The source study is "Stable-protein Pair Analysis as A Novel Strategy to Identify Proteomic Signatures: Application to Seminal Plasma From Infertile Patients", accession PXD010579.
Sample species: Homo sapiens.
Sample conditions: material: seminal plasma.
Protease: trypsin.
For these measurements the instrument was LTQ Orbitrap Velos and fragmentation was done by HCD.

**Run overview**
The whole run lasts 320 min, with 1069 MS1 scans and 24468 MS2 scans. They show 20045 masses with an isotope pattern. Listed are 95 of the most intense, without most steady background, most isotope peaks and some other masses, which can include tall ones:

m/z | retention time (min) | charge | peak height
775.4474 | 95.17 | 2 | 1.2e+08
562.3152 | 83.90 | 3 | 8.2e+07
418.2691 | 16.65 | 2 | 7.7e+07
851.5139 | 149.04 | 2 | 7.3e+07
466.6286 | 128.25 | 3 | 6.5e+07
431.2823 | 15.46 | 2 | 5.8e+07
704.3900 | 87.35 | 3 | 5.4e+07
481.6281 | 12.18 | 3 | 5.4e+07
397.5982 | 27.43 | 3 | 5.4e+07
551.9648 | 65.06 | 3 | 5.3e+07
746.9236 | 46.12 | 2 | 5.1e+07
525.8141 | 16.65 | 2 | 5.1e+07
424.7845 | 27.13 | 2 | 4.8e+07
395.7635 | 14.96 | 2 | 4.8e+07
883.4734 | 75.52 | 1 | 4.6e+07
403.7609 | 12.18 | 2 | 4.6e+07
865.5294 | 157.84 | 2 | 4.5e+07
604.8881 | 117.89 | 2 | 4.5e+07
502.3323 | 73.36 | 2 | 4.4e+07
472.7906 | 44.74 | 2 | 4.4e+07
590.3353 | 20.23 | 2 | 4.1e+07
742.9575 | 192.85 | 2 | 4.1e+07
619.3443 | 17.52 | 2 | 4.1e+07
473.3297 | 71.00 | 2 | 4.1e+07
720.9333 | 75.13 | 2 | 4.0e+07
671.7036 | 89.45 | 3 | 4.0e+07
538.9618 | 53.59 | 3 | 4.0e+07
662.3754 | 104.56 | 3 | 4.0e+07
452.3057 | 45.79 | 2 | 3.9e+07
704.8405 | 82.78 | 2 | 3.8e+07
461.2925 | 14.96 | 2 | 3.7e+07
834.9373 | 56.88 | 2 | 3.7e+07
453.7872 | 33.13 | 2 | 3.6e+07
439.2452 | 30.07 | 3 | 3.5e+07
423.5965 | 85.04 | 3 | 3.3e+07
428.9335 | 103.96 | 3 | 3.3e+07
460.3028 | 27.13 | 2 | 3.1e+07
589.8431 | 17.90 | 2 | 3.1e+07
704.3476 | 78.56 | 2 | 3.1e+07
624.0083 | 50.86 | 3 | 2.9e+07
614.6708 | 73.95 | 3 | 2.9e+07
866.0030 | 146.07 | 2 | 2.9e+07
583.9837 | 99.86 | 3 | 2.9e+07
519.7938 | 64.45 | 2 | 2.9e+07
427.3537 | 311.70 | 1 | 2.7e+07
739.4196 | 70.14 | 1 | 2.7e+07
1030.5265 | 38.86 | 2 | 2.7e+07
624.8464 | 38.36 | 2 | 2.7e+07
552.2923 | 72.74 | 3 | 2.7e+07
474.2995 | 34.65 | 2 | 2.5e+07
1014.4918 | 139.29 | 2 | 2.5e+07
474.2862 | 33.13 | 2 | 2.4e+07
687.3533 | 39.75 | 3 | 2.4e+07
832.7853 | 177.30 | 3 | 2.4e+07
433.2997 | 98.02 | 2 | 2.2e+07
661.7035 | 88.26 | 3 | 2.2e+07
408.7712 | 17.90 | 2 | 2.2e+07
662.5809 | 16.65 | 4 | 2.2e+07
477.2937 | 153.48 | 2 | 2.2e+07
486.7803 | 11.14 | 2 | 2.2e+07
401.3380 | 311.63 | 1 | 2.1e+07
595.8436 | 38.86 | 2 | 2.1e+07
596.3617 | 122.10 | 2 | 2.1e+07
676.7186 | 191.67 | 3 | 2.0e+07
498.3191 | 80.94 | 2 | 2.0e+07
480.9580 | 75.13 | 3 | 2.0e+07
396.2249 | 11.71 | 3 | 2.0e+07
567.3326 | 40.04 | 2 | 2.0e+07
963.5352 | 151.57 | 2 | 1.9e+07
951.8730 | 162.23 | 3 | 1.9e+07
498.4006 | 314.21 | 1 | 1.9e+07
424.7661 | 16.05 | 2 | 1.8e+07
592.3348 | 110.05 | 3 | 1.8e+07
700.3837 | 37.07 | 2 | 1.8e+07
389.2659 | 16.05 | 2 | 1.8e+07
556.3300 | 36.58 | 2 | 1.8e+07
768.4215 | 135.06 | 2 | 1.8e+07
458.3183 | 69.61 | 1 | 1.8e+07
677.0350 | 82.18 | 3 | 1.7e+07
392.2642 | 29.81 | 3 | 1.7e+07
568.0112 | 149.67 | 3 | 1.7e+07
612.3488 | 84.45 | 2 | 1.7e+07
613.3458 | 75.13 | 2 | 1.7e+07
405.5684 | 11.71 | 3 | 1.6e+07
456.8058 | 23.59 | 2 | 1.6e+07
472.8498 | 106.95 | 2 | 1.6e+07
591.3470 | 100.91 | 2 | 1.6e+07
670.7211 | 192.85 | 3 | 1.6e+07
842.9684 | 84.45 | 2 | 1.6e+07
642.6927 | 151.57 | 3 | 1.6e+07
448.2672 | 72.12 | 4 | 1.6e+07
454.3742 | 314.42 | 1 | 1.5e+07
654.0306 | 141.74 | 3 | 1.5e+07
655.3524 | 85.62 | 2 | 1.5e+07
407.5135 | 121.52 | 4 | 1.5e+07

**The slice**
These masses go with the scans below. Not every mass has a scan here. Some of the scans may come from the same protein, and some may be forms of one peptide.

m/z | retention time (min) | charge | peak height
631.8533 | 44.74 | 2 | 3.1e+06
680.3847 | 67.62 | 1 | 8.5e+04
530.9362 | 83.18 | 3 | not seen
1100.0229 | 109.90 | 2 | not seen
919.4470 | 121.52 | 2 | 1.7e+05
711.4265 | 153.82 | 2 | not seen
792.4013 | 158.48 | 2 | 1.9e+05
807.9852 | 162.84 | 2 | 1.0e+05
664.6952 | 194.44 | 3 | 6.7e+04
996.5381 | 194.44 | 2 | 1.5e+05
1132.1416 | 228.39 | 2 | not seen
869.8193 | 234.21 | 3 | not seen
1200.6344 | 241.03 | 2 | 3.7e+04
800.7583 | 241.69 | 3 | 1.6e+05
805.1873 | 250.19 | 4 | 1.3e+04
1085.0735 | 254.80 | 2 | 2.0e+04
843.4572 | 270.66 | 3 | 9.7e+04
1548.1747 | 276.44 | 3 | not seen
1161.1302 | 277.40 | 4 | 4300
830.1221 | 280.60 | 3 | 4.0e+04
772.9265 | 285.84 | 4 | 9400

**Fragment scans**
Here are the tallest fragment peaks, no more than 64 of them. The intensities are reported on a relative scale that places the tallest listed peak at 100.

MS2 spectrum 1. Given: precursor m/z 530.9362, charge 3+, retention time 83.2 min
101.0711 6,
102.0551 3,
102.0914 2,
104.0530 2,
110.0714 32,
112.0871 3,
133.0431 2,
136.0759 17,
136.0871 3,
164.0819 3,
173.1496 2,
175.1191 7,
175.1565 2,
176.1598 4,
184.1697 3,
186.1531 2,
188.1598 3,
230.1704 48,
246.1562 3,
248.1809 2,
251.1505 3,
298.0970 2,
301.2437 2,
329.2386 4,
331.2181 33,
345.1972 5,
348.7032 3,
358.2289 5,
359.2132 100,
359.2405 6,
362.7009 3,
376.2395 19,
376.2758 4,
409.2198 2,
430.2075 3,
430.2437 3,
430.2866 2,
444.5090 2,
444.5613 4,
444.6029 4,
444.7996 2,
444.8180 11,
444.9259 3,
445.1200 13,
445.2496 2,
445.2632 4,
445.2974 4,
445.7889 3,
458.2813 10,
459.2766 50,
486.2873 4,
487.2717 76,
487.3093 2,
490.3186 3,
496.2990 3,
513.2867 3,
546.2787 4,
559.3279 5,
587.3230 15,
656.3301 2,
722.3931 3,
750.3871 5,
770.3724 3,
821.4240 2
Annotated peaks:
| m/z | ion |
|---|---|
| 175.1191 | y1 |
| 246.1562 | y2 |
| 359.2405 | y3 |
| 496.2990 | y4 |
| 656.3301 | y5 |
| 770.3724 | y6 |
| 329.2386 | b1 |
| 458.2813 | b2 |
| 587.3230 | b3 |
| 750.3871 | b4 |
| 821.4240 | b5 |
| 301.2437 | a1 |
| 430.2866 | a2 |
| 559.3279 | a3 |
| 722.3931 | a4 |
| 102.0551 | imm(E) |
| 110.0714 | imm(H) |
| 112.0871 | imm(R-NH3) |
| 133.0431 | imm(C(cam)) |
| 136.0759 | imm(Y) |
| 230.1704 | cleaved tag |
Possible peptides:
1) (+229.16)-VEEYANC(+57.02)HLAR - 0.99

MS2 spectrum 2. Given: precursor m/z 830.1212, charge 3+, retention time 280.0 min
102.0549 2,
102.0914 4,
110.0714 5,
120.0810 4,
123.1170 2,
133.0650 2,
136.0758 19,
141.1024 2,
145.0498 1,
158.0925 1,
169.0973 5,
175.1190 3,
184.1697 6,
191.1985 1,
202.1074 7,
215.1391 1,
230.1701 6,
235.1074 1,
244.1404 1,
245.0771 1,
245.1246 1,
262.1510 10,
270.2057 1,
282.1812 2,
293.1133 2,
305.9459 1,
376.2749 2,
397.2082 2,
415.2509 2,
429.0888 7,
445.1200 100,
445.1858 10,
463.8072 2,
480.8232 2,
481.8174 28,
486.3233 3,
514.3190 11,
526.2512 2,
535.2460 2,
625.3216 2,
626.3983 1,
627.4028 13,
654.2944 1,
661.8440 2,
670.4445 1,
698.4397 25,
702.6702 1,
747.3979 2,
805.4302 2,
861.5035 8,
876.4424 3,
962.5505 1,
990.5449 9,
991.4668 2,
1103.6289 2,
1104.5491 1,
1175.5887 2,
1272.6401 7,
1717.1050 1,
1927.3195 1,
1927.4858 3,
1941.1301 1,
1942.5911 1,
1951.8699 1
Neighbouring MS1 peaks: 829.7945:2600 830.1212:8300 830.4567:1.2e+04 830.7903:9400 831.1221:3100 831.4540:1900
Annotated peaks:
| m/z | ion |
|---|---|
| 175.1190 | y1 |
| 262.1510 | y2 |
| 535.2460 | y5 |
| 747.3979 | y7 |
| 876.4424 | y8 |
| 991.4668 | y9 |
| 1104.5491 | y10 |
| 1175.5887 | y11 |
| 1272.6401 | y12 |
| 415.2509 | b3 |
| 514.3190 | b4 |
| 627.4028 | b5 |
| 698.4397 | b6 |
| 861.5035 | b7 |
| 990.5449 | b8 |
| 1103.6289 | b9 |
| 158.0925 | y1-NH3 |
| 244.1404 | y2-H2O |
| 245.1246 | y2-NH3 |
| 805.4302 | y15-H2O^2+ |
| 486.3233 | a4 |
| 670.4445 | a6 |
| 962.5505 | a8 |
| 282.1812 | int LPA |
| 397.2082 | int PALD |
| 526.2512 | int PALDE |
| 625.3216 | int PALDEV |
| 102.0549 | imm(E) |
| 136.0758 | imm(Y) |
| 230.1701 | cleaved tag |
Possible peptides:
1) (+229.16)-AGGVLAYELLPALDEVLASDSR - 0.99

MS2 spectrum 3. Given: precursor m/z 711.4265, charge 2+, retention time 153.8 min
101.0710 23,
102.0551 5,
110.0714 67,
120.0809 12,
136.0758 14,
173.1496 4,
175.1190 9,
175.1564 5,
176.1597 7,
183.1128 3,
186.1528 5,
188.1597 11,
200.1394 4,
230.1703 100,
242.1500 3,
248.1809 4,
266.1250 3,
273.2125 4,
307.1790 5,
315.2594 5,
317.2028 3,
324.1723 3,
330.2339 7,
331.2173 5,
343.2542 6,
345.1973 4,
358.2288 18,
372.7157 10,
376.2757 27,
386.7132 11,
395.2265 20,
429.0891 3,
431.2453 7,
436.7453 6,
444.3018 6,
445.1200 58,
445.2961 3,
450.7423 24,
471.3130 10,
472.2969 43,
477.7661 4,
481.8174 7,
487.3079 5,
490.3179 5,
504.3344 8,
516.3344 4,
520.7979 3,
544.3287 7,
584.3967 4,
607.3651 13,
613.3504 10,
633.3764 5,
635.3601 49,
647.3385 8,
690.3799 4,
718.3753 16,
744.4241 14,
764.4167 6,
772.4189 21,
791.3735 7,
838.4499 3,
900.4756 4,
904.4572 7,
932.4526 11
Annotated peaks:
| m/z | ion |
|---|---|
| 376.2757 | y1 |
| 838.4499 | y5 |
| 358.2288 | b1 |
| 471.3130 | b2 |
| 584.3967 | b3 |
| 487.3079 | y2-H2O |
| 635.3601 | y3-NH3 |
| 330.2339 | a1 |
| 101.0710 | imm(Q) |
| 102.0551 | imm(E) |
| 120.0809 | imm(F) |
| 230.1703 | cleaved tag |
Possible peptides:
1) (+229.16)-QLLGEFEK(+229.16) - 0.90

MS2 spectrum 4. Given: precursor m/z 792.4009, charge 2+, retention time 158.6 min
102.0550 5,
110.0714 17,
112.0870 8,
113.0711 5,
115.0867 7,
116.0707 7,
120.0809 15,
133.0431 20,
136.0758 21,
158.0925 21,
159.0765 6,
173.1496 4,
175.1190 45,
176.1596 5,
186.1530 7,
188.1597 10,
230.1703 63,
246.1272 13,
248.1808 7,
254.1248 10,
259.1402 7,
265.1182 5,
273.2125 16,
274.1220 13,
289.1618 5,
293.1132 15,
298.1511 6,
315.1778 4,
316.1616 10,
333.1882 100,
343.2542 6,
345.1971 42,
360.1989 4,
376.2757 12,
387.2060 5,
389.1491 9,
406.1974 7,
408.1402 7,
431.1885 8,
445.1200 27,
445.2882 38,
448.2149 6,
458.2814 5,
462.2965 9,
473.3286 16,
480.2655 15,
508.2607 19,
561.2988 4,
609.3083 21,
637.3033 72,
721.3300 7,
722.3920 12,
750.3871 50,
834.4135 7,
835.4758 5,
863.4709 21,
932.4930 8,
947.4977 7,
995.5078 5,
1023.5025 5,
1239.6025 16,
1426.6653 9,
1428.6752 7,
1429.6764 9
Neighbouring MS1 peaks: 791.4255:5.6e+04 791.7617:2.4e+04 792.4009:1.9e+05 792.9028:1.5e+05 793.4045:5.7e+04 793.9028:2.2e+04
Annotated peaks:
| m/z | ion |
|---|---|
| 175.1190 | y1 |
| 333.1882 | y3 |
| 448.2149 | y4 |
| 561.2988 | y5 |
| 721.3300 | y6 |
| 834.4135 | y7 |
| 947.4977 | y8 |
| 1239.6025 | y10 |
| 345.1971 | b1 |
| 508.2607 | b2 |
| 637.3033 | b3 |
| 750.3871 | b4 |
| 863.4709 | b5 |
| 1023.5025 | b6 |
| 158.0925 | y1-NH3 |
| 259.1402 | y2-NH3 |
| 315.1778 | y3-H2O |
| 316.1616 | y3-NH3 |
| 431.1885 | y4-NH3 |
| 480.2655 | a2 |
| 609.3083 | a3 |
| 722.3920 | a4 |
| 835.4758 | a5 |
| 995.5078 | a6 |
| 159.0765 | int GT |
| 246.1272 | int LC(+57.02)-CO |
| 265.1182 | int YE-CO |
| 274.1220 | int LC(+57.02) |
| 293.1132 | int YE |
| 387.2060 | int LLC(+57.02) |
| 389.1491 | int C(+57.02)LD |
| 406.1974 | int YEL |
| 102.0550 | imm(E) |
| 112.0870 | imm(R-NH3) |
| 133.0431 | imm(C(cam)) |
| 136.0758 | imm(Y) |
| 230.1703 | cleaved tag |
Possible peptides:
1) (+229.16)-DYELLC(+57.02)LDGTR - 0.99

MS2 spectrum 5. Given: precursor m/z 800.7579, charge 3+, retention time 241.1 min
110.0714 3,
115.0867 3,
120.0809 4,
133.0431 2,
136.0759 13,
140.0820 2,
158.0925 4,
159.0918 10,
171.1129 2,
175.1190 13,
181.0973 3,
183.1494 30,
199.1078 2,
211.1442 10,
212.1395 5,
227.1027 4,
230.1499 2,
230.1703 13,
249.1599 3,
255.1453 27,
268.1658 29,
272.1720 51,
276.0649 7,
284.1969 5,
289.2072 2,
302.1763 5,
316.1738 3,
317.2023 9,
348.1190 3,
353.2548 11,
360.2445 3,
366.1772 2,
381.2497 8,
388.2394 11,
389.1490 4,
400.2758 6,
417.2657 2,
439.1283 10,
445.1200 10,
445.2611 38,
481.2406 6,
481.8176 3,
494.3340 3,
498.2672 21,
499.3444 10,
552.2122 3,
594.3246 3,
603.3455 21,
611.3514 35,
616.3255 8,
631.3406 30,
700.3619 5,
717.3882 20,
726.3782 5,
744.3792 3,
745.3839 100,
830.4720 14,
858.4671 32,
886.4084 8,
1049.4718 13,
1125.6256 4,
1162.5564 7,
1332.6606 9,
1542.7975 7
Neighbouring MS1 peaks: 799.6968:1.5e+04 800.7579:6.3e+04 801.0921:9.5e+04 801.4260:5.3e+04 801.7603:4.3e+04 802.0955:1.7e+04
Annotated peaks:
| m/z | ion |
|---|---|
| 175.1190 | y1 |
| 272.1720 | y2 |
| 498.2672 | y4 |
| 611.3514 | y5 |
| 726.3782 | y6 |
| 886.4084 | y7 |
| 1049.4718 | y8 |
| 1162.5564 | y9 |
| 1332.6606 | y11 |
| 1542.7975 | y13 |
| 317.2023 | b1 |
| 388.2394 | b2 |
| 445.2611 | b3 |
| 631.3406 | b4 |
| 745.3839 | b5 |
| 858.4671 | b6 |
| 1125.6256 | b9 |
| 158.0925 | y1-NH3 |
| 255.1453 | y2-NH3 |
| 481.2406 | y4-NH3 |
| 594.3246 | y5-NH3 |
| 289.2072 | a1 |
| 360.2445 | a2 |
| 417.2657 | a3 |
| 603.3455 | a4 |
| 717.3882 | a5 |
| 830.4720 | a6 |
| 171.1129 | int IG |
| 183.1494 | int IP-CO |
| 199.1078 | int PE-CO |
| 211.1442 | int IP |
| 227.1027 | int PE |
| 268.1658 | int PIG |
| 276.0649 | int C(+57.02)D |
| 284.1969 | int IGL |
| 381.2497 | int IPIG |
| 389.1490 | int C(+57.02)DL |
| 439.1283 | int YC(+57.02)D |
| 494.3340 | int PIGLL |
| 552.2122 | int LYC(+57.02)D |
| 133.0431 | imm(C(cam)) |
| 136.0759 | imm(Y) |
| 159.0918 | imm(W) |
| 230.1703 | cleaved tag |
Possible peptides:
1) (+229.16)-SAGWNIPIGLLYC(+57.02)DLPEPR - 0.99

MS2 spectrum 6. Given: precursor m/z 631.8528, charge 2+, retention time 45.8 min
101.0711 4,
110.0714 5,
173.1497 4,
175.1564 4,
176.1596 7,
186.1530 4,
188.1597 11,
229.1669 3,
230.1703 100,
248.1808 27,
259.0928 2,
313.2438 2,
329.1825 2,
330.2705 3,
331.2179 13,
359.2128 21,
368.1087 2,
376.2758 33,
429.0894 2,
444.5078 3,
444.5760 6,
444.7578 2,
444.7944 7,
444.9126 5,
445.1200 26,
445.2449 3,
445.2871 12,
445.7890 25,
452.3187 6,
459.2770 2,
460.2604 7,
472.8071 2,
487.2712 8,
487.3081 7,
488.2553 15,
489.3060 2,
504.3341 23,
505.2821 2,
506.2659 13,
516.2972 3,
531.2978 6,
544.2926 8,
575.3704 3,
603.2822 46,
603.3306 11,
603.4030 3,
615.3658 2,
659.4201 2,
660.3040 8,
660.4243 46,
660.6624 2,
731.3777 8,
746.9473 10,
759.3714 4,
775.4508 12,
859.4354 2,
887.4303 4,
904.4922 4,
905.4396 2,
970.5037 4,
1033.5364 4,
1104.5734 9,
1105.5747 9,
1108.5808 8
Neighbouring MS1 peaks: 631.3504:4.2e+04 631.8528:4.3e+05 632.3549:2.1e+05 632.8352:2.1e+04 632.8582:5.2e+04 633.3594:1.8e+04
Annotated peaks:
| m/z | ion |
|---|---|
| 376.2758 | y1 |
| 504.3341 | y2 |
| 575.3704 | y3 |
| 775.4508 | y5 |
| 904.4922 | y6 |
| 359.2128 | b1 |
| 488.2553 | b2 |
| 759.3714 | b5 |
| 887.4303 | b6 |
| 487.3081 | y2-NH3 |
| 331.2179 | a1 |
| 460.2604 | a2 |
| 731.3777 | a5 |
| 859.4354 | a6 |
| 101.0711 | imm(Q) |
| 230.1703 | cleaved tag |
Possible peptides:
1) (+229.16)-EEEAAQK(+229.16) - 0.95

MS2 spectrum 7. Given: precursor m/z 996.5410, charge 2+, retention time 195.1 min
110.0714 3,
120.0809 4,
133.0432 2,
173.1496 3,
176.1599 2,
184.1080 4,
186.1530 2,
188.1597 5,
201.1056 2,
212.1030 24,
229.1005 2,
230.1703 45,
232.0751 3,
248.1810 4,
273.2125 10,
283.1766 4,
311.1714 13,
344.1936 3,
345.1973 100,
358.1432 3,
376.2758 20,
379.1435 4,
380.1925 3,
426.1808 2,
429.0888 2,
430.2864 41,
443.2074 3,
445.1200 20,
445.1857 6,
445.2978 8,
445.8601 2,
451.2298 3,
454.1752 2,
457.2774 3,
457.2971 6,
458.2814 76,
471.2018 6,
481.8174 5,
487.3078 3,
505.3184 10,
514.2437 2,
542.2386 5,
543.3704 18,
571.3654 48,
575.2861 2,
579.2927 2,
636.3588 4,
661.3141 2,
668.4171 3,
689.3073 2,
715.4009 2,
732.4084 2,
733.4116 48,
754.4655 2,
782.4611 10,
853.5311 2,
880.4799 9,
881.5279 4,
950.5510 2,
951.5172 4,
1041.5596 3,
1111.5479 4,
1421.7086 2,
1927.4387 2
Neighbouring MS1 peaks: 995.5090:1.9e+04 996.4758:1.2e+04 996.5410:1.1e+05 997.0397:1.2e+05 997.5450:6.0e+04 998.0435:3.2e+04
Annotated peaks:
| m/z | ion |
|---|---|
| 376.2758 | y1 |
| 505.3184 | y2 |
| 636.3588 | y3 |
| 733.4116 | y4 |
| 880.4799 | y5 |
| 951.5172 | y6 |
| 1111.5479 | y7 |
| 1421.7086 | y10 |
| 345.1973 | b1 |
| 458.2814 | b2 |
| 571.3654 | b3 |
| 668.4171 | b4 |
| 782.4611 | b5 |
| 881.5279 | b6 |
| 1041.5596 | b7 |
| 487.3078 | y2-H2O |
| 715.4009 | y4-H2O |
| 430.2864 | a2 |
| 543.3704 | a3 |
| 754.4655 | a5 |
| 853.5311 | a6 |
| 184.1080 | int PN-CO |
| 201.1056 | int PM-CO |
| 212.1030 | int PN |
| 229.1005 | int PM |
| 232.0751 | int C(+57.02)A |
| 311.1714 | int PNV |
| 358.1432 | int PME |
| 379.1435 | int C(+57.02)AF |
| 445.1857 | int NVC(+57.02)A |
| 471.2018 | int PNVC(+57.02) |
| 542.2386 | int PNVC(+57.02)A |
| 689.3073 | int PNVC(+57.02)AF |
| 120.0809 | imm(F) |
| 133.0432 | imm(C(cam)) |
| 230.1703 | cleaved tag |
Possible peptides:
1) (+229.16)-DLLPNVC(+57.02)AFPMEK(+229.16) - 0.99

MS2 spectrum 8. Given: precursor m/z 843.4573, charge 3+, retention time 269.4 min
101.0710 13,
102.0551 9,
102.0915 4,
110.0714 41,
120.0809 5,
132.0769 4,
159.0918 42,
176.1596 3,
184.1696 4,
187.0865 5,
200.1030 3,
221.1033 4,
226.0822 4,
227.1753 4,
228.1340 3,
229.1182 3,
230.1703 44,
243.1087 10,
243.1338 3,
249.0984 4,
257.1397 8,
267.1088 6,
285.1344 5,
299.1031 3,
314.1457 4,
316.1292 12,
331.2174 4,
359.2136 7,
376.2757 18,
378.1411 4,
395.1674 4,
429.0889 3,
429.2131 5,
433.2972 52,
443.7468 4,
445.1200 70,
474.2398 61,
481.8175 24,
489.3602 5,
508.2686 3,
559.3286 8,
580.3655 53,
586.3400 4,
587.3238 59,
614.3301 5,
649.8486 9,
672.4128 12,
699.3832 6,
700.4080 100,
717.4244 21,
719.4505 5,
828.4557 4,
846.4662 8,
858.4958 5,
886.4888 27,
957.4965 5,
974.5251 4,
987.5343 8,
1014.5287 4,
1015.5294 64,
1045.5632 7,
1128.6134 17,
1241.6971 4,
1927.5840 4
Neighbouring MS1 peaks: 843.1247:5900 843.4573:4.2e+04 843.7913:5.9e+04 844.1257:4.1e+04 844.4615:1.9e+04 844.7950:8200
Annotated peaks:
| m/z | ion |
|---|---|
| 376.2757 | y1 |
| 433.2972 | y2 |
| 580.3655 | y3 |
| 717.4244 | y4 |
| 846.4662 | y5 |
| 974.5251 | y6 |
| 1045.5632 | y7 |
| 359.2136 | b1 |
| 474.2398 | b2 |
| 587.3238 | b3 |
| 700.4080 | b4 |
| 886.4888 | b5 |
| 1015.5294 | b6 |
| 1128.6134 | b7 |
| 1241.6971 | b8 |
| 828.4557 | y5-H2O |
| 957.4965 | y6-NH3 |
| 331.2174 | a1 |
| 559.3286 | a3 |
| 672.4128 | a4 |
| 858.4958 | a5 |
| 987.5343 | a6 |
| 200.1030 | int QA |
| 227.1753 | int LI |
| 228.1340 | int LN |
| 229.1182 | int DL |
| 243.1087 | int NQ |
| 243.1338 | int EL |
| 249.0984 | int EH-H2O |
| 257.1397 | int HF-CO |
| 267.1088 | int EH |
| 285.1344 | int HF |
| 314.1457 | int NQA |
| 316.1292 | int WE |
| 395.1674 | int QEH |
| 429.2131 | int IWE |
| 101.0710 | imm(Q) |
| 102.0551 | imm(E) |
| 110.0714 | imm(H) |
| 120.0809 | imm(F) |
| 159.0918 | imm(W) |
| 230.1703 | cleaved tag |
Possible peptides:
1) (+229.16)-EDLIWELLNQAQEHFGK(+229.16) - 0.99

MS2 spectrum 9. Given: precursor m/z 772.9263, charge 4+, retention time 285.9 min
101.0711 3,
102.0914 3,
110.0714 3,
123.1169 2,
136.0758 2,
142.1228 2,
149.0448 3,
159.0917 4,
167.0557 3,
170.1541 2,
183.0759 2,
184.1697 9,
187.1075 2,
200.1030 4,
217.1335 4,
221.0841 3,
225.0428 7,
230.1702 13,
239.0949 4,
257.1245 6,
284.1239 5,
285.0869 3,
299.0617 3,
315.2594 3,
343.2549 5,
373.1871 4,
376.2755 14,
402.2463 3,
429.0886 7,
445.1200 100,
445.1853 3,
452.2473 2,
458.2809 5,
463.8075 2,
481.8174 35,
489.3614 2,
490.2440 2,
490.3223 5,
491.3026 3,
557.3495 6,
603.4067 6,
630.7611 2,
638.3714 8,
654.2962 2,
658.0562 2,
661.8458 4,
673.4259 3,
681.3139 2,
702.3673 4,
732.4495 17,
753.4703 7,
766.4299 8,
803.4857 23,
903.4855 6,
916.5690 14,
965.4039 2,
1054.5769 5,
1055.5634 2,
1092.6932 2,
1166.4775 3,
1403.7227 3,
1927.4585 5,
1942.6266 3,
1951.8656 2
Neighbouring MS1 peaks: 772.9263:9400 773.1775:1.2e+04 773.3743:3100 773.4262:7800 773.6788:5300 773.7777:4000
Annotated peaks:
| m/z | ion |
|---|---|
| 376.2755 | y1 |
| 491.3026 | y2 |
| 638.3714 | y3 |
| 766.4299 | y4 |
| 903.4855 | y5 |
| 452.2473 | y5^2+ |
| 1403.7227 | y9 |
| 702.3673 | y9^2+ |
| 343.2549 | b1 |
| 490.3223 | b2 |
| 603.4067 | b3 |
| 732.4495 | b4 |
| 803.4857 | b5 |
| 916.5690 | b6 |
| 315.2594 | a1 |
| 257.1245 | int AQG |
| 373.1871 | int PFQ |
| 101.0711 | imm(Q) |
| 110.0714 | imm(H) |
| 230.1702 | cleaved tag |
Possible peptides:
1) (+229.16)-LFLEALVDSVAQGIPFQQHQFDK(+229.16) - 0.99

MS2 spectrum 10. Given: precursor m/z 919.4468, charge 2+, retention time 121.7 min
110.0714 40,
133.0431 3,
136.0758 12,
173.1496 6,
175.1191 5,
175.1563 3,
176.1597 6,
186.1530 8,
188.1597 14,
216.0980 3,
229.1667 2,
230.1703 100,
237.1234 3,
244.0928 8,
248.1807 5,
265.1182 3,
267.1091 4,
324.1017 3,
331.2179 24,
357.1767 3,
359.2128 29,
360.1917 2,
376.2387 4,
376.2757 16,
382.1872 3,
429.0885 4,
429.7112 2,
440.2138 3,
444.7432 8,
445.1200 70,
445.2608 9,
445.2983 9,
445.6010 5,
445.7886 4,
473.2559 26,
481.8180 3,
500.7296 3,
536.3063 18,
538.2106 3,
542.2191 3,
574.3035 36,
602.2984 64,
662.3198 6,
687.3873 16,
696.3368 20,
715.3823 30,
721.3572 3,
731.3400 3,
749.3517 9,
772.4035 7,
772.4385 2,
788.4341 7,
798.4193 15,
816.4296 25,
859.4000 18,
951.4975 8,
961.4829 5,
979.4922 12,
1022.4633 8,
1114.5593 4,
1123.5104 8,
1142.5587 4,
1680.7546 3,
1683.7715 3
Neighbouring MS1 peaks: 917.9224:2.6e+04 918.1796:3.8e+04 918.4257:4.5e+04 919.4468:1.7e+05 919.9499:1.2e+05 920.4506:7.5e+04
Annotated peaks:
| m/z | ion |
|---|---|
| 376.2757 | y1 |
| 536.3063 | y2 |
| 696.3368 | y3 |
| 859.4000 | y4 |
| 1022.4633 | y5 |
| 1123.5104 | y6 |
| 359.2128 | b1 |
| 473.2559 | b2 |
| 602.2984 | b3 |
| 715.3823 | b4 |
| 816.4296 | b5 |
| 979.4922 | b6 |
| 1142.5587 | b7 |
| 731.3400 | y9-H2O^2+ |
| 798.4193 | b5-H2O |
| 961.4829 | b6-H2O |
| 331.2179 | a1 |
| 445.2608 | a2 |
| 574.3035 | a3 |
| 687.3873 | a4 |
| 788.4341 | a5 |
| 951.4975 | a6 |
| 1114.5593 | a7 |
| 216.0980 | int NE-CO |
| 237.1234 | int TY-CO |
| 244.0928 | int NE |
| 265.1182 | int TY |
| 324.1017 | int YC(+57.02) |
| 357.1767 | int NEL |
| 133.0431 | imm(C(cam)) |
| 136.0758 | imm(Y) |
| 230.1703 | cleaved tag |
Possible peptides:
1) (+229.16)-ENELTYYC(+57.02)C(+57.02)K(+229.16) - 0.99

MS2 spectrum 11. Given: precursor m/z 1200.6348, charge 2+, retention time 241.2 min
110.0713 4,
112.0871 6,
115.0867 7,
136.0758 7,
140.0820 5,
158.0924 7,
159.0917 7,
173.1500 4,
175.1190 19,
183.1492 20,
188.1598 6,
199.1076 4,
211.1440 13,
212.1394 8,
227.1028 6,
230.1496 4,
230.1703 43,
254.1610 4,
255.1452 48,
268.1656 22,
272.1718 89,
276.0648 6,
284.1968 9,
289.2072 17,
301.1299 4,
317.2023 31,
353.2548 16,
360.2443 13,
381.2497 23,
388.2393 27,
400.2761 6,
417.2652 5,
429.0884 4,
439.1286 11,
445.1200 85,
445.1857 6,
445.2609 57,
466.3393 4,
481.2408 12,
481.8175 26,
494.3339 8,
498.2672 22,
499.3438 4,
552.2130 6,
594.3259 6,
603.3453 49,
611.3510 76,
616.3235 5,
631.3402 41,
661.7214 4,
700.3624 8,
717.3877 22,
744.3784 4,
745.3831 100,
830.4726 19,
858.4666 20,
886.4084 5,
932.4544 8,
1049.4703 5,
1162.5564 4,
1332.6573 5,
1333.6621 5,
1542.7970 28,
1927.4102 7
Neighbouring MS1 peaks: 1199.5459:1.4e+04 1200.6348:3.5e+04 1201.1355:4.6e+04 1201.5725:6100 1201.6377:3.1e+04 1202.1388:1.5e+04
Same neutral mass as scan 5, at another charge and at about the same time. Shared peaks include that scan's y2, y4, y5, y7, y8, y9, y11 and y13.
Annotated peaks:
| m/z | ion |
|---|---|
| 175.1190 | y1 |
| 272.1718 | y2 |
| 498.2672 | y4 |
| 611.3510 | y5 |
| 886.4084 | y7 |
| 1049.4703 | y8 |
| 1162.5564 | y9 |
| 1332.6573 | y11 |
| 1542.7970 | y13 |
| 317.2023 | b1 |
| 388.2393 | b2 |
| 445.2609 | b3 |
| 631.3402 | b4 |
| 745.3831 | b5 |
| 858.4666 | b6 |
| 158.0924 | y1-NH3 |
| 254.1610 | y2-H2O |
| 255.1452 | y2-NH3 |
| 481.2408 | y4-NH3 |
| 594.3259 | y5-NH3 |
| 289.2072 | a1 |
| 360.2443 | a2 |
| 417.2652 | a3 |
| 603.3453 | a4 |
| 717.3877 | a5 |
| 830.4726 | a6 |
| 183.1492 | int IP-CO |
| 199.1076 | int PE-CO |
| 211.1440 | int IP |
| 227.1028 | int PE |
| 268.1656 | int PIG |
| 276.0648 | int C(+57.02)D |
| 284.1968 | int IGL |
| 301.1299 | int WN |
| 381.2497 | int IPIG |
| 439.1286 | int YC(+57.02)D |
| 494.3339 | int PIGLL |
| 552.2130 | int LYC(+57.02)D |
| 112.0871 | imm(R-NH3) |
| 136.0758 | imm(Y) |
| 159.0917 | imm(W) |
| 230.1703 | cleaved tag |
| 1333.6621 | y11 iso1 |
Possible peptides:
1) (+229.16)-SAGWNIPIGLLYC(+57.02)DLPEPR - 0.99

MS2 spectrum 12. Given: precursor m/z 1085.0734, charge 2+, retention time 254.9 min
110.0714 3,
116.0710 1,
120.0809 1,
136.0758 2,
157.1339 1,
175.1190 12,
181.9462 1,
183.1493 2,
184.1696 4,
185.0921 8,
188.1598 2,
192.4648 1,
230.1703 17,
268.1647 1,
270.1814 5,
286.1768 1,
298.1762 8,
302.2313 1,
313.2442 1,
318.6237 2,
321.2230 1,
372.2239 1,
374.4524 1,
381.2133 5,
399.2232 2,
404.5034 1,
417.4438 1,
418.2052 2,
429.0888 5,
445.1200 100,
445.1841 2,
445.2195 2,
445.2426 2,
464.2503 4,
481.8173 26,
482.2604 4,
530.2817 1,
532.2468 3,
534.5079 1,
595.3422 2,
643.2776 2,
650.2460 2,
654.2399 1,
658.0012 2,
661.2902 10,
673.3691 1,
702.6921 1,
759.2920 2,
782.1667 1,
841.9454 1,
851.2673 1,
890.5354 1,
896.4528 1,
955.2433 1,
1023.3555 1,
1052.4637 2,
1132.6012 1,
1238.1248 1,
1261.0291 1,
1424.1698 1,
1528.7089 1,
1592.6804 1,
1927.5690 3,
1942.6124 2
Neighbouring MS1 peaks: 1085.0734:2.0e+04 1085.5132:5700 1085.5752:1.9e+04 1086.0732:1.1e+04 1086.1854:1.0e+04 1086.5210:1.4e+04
Annotated peaks:
| m/z | ion |
|---|---|
| 175.1190 | y1 |
| 418.2052 | y3 |
| 532.2468 | y4 |
| 661.2902 | y5 |
| 1052.4637 | y8 |
| 185.0921 | b2 |
| 298.1762 | b3 |
| 399.2232 | b4 |
| 643.2776 | y5-H2O |
| 759.2920 | y6-NH3 |
| 381.2133 | b4-H2O |
| 482.2604 | b5-H2O |
| 595.3422 | b6-H2O |
| 270.1814 | a3 |
| 268.1647 | int ALT-H2O |
| 286.1768 | int ALT |
| 120.0809 | imm(F) |
| 136.0758 | imm(Y) |
| 230.1703 | cleaved tag |
Possible peptides:
1) (+42.01)-AALTTLFK(+229.16)YIDENQDR - 0.99

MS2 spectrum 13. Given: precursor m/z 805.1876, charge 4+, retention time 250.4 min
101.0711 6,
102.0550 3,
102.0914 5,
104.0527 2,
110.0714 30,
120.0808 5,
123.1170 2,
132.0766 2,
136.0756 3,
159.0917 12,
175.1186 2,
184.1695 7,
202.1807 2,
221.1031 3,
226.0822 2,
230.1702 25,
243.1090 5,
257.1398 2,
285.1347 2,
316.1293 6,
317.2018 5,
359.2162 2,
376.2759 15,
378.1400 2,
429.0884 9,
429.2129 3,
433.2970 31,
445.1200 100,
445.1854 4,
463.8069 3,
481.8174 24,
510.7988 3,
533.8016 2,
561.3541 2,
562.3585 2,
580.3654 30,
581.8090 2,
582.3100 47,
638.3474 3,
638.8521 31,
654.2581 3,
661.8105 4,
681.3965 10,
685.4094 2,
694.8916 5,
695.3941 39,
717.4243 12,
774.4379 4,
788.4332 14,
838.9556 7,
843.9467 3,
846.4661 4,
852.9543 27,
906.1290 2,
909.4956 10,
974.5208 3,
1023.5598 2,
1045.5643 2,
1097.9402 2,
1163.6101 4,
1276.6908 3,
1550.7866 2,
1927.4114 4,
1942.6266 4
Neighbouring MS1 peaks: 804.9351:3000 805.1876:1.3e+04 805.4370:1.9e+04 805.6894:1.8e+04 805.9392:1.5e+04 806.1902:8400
Against scan 8, this peptide measures about 689.37 Da heavier. Recurring here: scan 8's y1, y2, y3, y4, y5, y6 and y7. Moved by the same mass: scan 8's b2 to 1163.6101 (b7 here), b3 to 1276.6908 (b8 here).
Annotated peaks:
| m/z | ion |
|---|---|
| 376.2759 | y1 |
| 433.2970 | y2 |
| 580.3654 | y3 |
| 717.4243 | y4 |
| 359.2162 | y4^2+ |
| 846.4661 | y5 |
| 974.5208 | y6 |
| 1045.5643 | y7 |
| 317.2018 | b1 |
| 1163.6101 | b7 |
| 582.3100 | b7^2+ |
| 1276.6908 | b8 |
| 638.8521 | b8^2+ |
| 695.3941 | b9^2+ |
| 788.4332 | b10^2+ |
| 852.9543 | b11^2+ |
| 909.4956 | b12^2+ |
| 562.3585 | y3-H2O |
| 843.9467 | b11-H2O^2+ |
| 243.1090 | int NQ |
| 257.1398 | int HF-CO |
| 285.1347 | int HF |
| 316.1293 | int WE |
| 429.2129 | int IWE |
| 101.0711 | imm(Q) |
| 102.0550 | imm(E) |
| 104.0527 | imm(M) |
| 110.0714 | imm(H) |
| 120.0808 | imm(F) |
| 159.0917 | imm(W) |
| 230.1702 | cleaved tag |
Possible peptides:
1) (+229.16)-SMGGK(+229.16)EDLIWELLNQAQEHFGK(+229.16) - 0.99

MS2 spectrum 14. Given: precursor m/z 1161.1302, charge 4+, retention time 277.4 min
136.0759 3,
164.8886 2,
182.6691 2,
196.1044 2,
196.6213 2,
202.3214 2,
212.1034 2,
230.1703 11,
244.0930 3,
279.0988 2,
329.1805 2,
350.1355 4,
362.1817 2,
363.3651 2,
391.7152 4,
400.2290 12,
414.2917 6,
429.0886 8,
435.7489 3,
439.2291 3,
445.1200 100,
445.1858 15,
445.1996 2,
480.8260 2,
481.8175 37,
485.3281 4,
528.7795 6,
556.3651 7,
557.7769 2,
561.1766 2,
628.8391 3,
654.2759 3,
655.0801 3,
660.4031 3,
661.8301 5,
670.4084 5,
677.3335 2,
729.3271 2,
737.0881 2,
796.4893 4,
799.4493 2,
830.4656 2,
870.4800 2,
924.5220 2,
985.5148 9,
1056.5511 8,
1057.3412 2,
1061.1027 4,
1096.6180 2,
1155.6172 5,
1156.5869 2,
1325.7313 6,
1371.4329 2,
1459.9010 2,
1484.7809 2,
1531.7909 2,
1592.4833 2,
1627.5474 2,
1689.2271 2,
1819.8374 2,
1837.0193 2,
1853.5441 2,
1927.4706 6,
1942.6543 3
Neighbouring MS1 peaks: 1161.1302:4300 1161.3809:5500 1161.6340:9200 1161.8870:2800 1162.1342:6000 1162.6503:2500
Annotated peaks:
| m/z | ion |
|---|---|
| 830.4656 | y5 |
| 1325.7313 | y10 |
| 1061.1027 | y15^2+ |
| 1096.6180 | y16^2+ |
| 414.2917 | b2 |
| 485.3281 | b3 |
| 556.3651 | b4 |
| 670.4084 | b5 |
| 799.4493 | b6 |
| 870.4800 | b7 |
| 985.5148 | b8 |
| 1056.5511 | b9 |
| 1155.6172 | b10 |
| 1484.7809 | b13 |
| 136.0759 | imm(Y) |
| 230.1703 | cleaved tag |
Possible peptides:
1) (+229.16)-AIAANEADAVTLDAGLVYDAYLAPNNLK(+229.16)PVVAEFYGSK(+229.16) - 0.90

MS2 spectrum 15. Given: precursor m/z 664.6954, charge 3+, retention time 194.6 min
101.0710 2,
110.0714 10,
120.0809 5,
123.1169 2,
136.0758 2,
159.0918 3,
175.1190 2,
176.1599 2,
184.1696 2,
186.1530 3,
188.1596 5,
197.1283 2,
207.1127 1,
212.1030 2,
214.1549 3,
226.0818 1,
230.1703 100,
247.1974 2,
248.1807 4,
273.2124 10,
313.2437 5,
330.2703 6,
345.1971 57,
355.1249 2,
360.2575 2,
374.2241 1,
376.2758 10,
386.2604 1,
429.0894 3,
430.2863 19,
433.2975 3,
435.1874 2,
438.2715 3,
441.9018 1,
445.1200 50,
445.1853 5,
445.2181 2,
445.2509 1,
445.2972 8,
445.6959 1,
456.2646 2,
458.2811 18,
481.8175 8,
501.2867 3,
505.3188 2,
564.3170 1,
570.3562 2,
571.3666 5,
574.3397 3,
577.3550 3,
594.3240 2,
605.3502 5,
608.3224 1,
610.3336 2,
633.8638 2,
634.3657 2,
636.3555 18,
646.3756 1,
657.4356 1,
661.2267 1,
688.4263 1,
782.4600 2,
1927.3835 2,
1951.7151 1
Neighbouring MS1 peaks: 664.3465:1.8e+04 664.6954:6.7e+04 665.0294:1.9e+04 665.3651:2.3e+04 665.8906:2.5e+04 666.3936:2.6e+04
Same neutral mass as scan 7, in a different charge state and at about the same time. Recurring here: scan 7's b1, b2, b3, b5, y1, y2 and y3.
Annotated peaks:
| m/z | ion |
|---|---|
| 376.2758 | y1 |
| 505.3188 | y2 |
| 636.3555 | y3 |
| 345.1971 | b1 |
| 458.2811 | b2 |
| 571.3666 | b3 |
| 782.4600 | b5 |
| 430.2863 | a2 |
| 438.2715 | int LLPN |
| 445.1853 | int NVC(+57.02)A |
| 120.0809 | imm(F) |
| 230.1703 | cleaved tag |
Possible peptides:
1) (+229.16)-DLLPNVC(+57.02)AFPMEK(+229.16) - 0.99

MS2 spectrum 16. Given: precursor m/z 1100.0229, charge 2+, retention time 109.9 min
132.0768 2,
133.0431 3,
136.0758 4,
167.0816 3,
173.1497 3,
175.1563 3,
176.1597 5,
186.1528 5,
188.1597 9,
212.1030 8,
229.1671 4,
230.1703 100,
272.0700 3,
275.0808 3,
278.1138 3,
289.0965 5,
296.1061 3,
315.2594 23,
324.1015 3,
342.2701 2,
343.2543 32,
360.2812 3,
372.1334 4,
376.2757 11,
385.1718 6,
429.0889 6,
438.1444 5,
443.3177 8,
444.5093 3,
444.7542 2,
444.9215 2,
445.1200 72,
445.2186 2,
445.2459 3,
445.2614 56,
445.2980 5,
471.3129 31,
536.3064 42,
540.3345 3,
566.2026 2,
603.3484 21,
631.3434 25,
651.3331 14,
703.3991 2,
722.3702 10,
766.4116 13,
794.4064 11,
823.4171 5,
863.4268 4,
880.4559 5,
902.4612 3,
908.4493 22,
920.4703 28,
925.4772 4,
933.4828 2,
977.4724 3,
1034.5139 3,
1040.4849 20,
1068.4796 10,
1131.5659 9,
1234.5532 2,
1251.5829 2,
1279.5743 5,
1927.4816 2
Annotated peaks:
| m/z | ion |
|---|---|
| 376.2757 | y1 |
| 536.3064 | y2 |
| 651.3331 | y3 |
| 722.3702 | y4 |
| 823.4171 | y5 |
| 920.4703 | y6 |
| 1034.5139 | y7 |
| 1131.5659 | y8 |
| 343.2543 | b1 |
| 471.3129 | b2 |
| 631.3434 | b3 |
| 794.4064 | b4 |
| 908.4493 | b5 |
| 1068.4796 | b6 |
| 1279.5743 | b8 |
| 902.4612 | y6-H2O |
| 315.2594 | a1 |
| 443.3177 | a2 |
| 603.3484 | a3 |
| 766.4116 | a4 |
| 880.4559 | a5 |
| 1040.4849 | a6 |
| 1251.5829 | a8 |
| 212.1030 | int PN |
| 275.0808 | int NC(+57.02) |
| 278.1138 | int YN |
| 289.0965 | int QC(+57.02) |
| 296.1061 | int C(+57.02)Y-CO |
| 324.1015 | int C(+57.02)Y |
| 372.1334 | int NC(+57.02)P |
| 385.1718 | int PTAD |
| 438.1444 | int C(+57.02)YN |
| 566.2026 | int QC(+57.02)YN |
| 133.0431 | imm(C(cam)) |
| 136.0758 | imm(Y) |
| 230.1703 | cleaved tag |
Possible peptides:
1) (+229.16)-LQC(+57.02)YNC(+57.02)PNPTADC(+57.02)K(+229.16) - 0.99

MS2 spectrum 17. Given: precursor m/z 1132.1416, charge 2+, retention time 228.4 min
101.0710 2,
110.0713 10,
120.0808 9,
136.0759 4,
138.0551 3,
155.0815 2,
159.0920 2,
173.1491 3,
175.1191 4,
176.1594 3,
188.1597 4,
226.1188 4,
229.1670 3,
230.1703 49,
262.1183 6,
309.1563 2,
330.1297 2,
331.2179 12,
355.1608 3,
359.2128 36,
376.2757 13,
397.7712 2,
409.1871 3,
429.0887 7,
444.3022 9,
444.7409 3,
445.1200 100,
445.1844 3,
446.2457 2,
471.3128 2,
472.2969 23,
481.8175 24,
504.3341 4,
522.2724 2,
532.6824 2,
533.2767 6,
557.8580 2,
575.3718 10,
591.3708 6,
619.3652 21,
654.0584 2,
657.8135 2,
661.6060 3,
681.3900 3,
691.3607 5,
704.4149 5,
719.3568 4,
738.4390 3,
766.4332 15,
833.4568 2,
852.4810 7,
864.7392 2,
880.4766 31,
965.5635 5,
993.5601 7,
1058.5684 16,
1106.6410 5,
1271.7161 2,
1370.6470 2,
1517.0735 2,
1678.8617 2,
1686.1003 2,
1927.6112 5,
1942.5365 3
Annotated peaks:
| m/z | ion |
|---|---|
| 376.2757 | y1 |
| 504.3341 | y2 |
| 575.3718 | y3 |
| 704.4149 | y4 |
| 833.4568 | y5 |
| 1058.5684 | y8 |
| 359.2128 | b1 |
| 472.2969 | b2 |
| 619.3652 | b3 |
| 766.4332 | b4 |
| 880.4766 | b5 |
| 993.5601 | b6 |
| 1106.6410 | b7 |
| 331.2179 | a1 |
| 444.3022 | a2 |
| 591.3708 | a3 |
| 738.4390 | a4 |
| 852.4810 | a5 |
| 965.5635 | a6 |
| 155.0815 | int PG |
| 226.1188 | int PGA |
| 262.1183 | int FN |
| 330.1297 | int AEE |
| 355.1608 | int PGAE |
| 409.1871 | int FFN |
| 522.2724 | int IFFN |
| 101.0710 | imm(Q) |
| 120.0808 | imm(F) |
| 230.1703 | cleaved tag |
Possible peptides:
1) (+229.16)-EIFFNILVPGAEEAQK(+229.16) - 0.99

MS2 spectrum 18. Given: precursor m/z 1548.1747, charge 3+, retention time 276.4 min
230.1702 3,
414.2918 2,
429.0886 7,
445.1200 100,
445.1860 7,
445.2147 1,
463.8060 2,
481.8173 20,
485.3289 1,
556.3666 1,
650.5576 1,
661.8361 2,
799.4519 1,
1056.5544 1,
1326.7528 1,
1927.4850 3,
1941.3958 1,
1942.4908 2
Annotated peaks:
| m/z | ion |
|---|---|
| 414.2918 | b2 |
| 485.3289 | b3 |
| 556.3666 | b4 |
| 799.4519 | b6 |
| 1056.5544 | b9 |
| 230.1702 | cleaved tag |
Possible peptides:
1) (+229.16)-AIAANEADAVTLDAGLVYDAYLAPNNLK(+229.16)PVVAEFYGSK(+229.16) at M+1 - 0.55

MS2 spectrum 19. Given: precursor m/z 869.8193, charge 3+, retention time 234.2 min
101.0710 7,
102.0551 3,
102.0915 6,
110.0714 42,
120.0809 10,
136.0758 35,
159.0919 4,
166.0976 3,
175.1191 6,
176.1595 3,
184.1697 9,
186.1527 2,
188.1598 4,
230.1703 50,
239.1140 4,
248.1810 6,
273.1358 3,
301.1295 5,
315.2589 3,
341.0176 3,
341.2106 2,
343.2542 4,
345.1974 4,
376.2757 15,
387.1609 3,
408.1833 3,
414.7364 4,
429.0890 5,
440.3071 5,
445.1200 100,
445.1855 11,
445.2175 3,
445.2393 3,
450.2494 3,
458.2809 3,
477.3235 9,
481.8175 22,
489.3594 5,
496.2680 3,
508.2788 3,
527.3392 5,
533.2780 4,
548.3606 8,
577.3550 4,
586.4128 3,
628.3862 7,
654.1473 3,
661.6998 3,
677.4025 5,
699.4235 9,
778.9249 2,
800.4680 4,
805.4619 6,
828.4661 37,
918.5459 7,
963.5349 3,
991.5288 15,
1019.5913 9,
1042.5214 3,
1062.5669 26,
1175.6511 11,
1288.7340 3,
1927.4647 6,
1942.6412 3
Annotated peaks: -
Possible peptides: unknown

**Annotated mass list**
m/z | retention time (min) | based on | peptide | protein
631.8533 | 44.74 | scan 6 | (+229.16)-EEEAAQK(+229.16) | MYH9
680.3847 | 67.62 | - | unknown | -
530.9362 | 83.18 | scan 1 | (+229.16)-VEEYANC(+57.02)HLAR | TF
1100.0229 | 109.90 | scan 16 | (+229.16)-LQC(+57.02)YNC(+57.02)PNPTADC(+57.02)K(+229.16) | CD59
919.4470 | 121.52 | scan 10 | (+229.16)-ENELTYYC(+57.02)C(+57.02)K(+229.16) | CD59
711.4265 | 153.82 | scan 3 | (+229.16)-QLLGEFEK(+229.16) | OS9
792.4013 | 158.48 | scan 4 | (+229.16)-DYELLC(+57.02)LDGTR | TF
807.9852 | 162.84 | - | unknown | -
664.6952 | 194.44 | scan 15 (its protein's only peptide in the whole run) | (+229.16)-DLLPNVC(+57.02)AFPMEK(+229.16) | SPINT3 (rests on one peptide)
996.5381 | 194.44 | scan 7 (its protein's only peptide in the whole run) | (+229.16)-DLLPNVC(+57.02)AFPMEK(+229.16) | SPINT3 (rests on one peptide)
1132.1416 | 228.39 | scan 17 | (+229.16)-EIFFNILVPGAEEAQK(+229.16) | OS9
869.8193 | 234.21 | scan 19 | unknown | -
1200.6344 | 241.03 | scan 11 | (+229.16)-SAGWNIPIGLLYC(+57.02)DLPEPR | TF
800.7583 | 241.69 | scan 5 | (+229.16)-SAGWNIPIGLLYC(+57.02)DLPEPR | TF
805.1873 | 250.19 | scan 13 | (+229.16)-SMGGK(+229.16)EDLIWELLNQAQEHFGK(+229.16) | TF
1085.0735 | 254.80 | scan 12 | (+42.01)-AALTTLFK(+229.16)YIDENQDR | CNDP2
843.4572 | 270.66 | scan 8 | (+229.16)-EDLIWELLNQAQEHFGK(+229.16) | TF
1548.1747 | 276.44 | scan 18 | (+229.16)-AIAANEADAVTLDAGLVYDAYLAPNNLK(+229.16)PVVAEFYGSK(+229.16) at M+1 (uncertain) | TF, if the peptide is right
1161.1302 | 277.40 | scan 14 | (+229.16)-AIAANEADAVTLDAGLVYDAYLAPNNLK(+229.16)PVVAEFYGSK(+229.16) | TF
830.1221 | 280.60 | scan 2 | (+229.16)-AGGVLAYELLPALDEVLASDSR | NAGLU
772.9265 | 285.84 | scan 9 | (+229.16)-LFLEALVDSVAQGIPFQQHQFDK(+229.16) | NAGLU

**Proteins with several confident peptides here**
- Scans 1, 4, 5, 8, 11, 13 and 14: 6 peptides of Serotransferrin (TF, P02787). These scans cover residues 70-107, 144-162, 274-295, 577-587 and 590-600 of its 698 residues. Scan 18 may belong here too.
- Scans 2 and 9: 2 peptides of Alpha-N-acetylglucosaminidase (NAGLU, P54802). These scans cover residues 594-615 and 677-699 of its 743 residues.
- Scans 3 and 17: 2 peptides of Protein OS-9 (OS9, Q13438). These scans cover residues 431-438 and 620-635 of its 667 residues.
- Scans 10 and 16: 2 peptides of CD59 glycoprotein (CD59, P13987). These scans cover residues 26-39 and 81-90 of its 128 residues.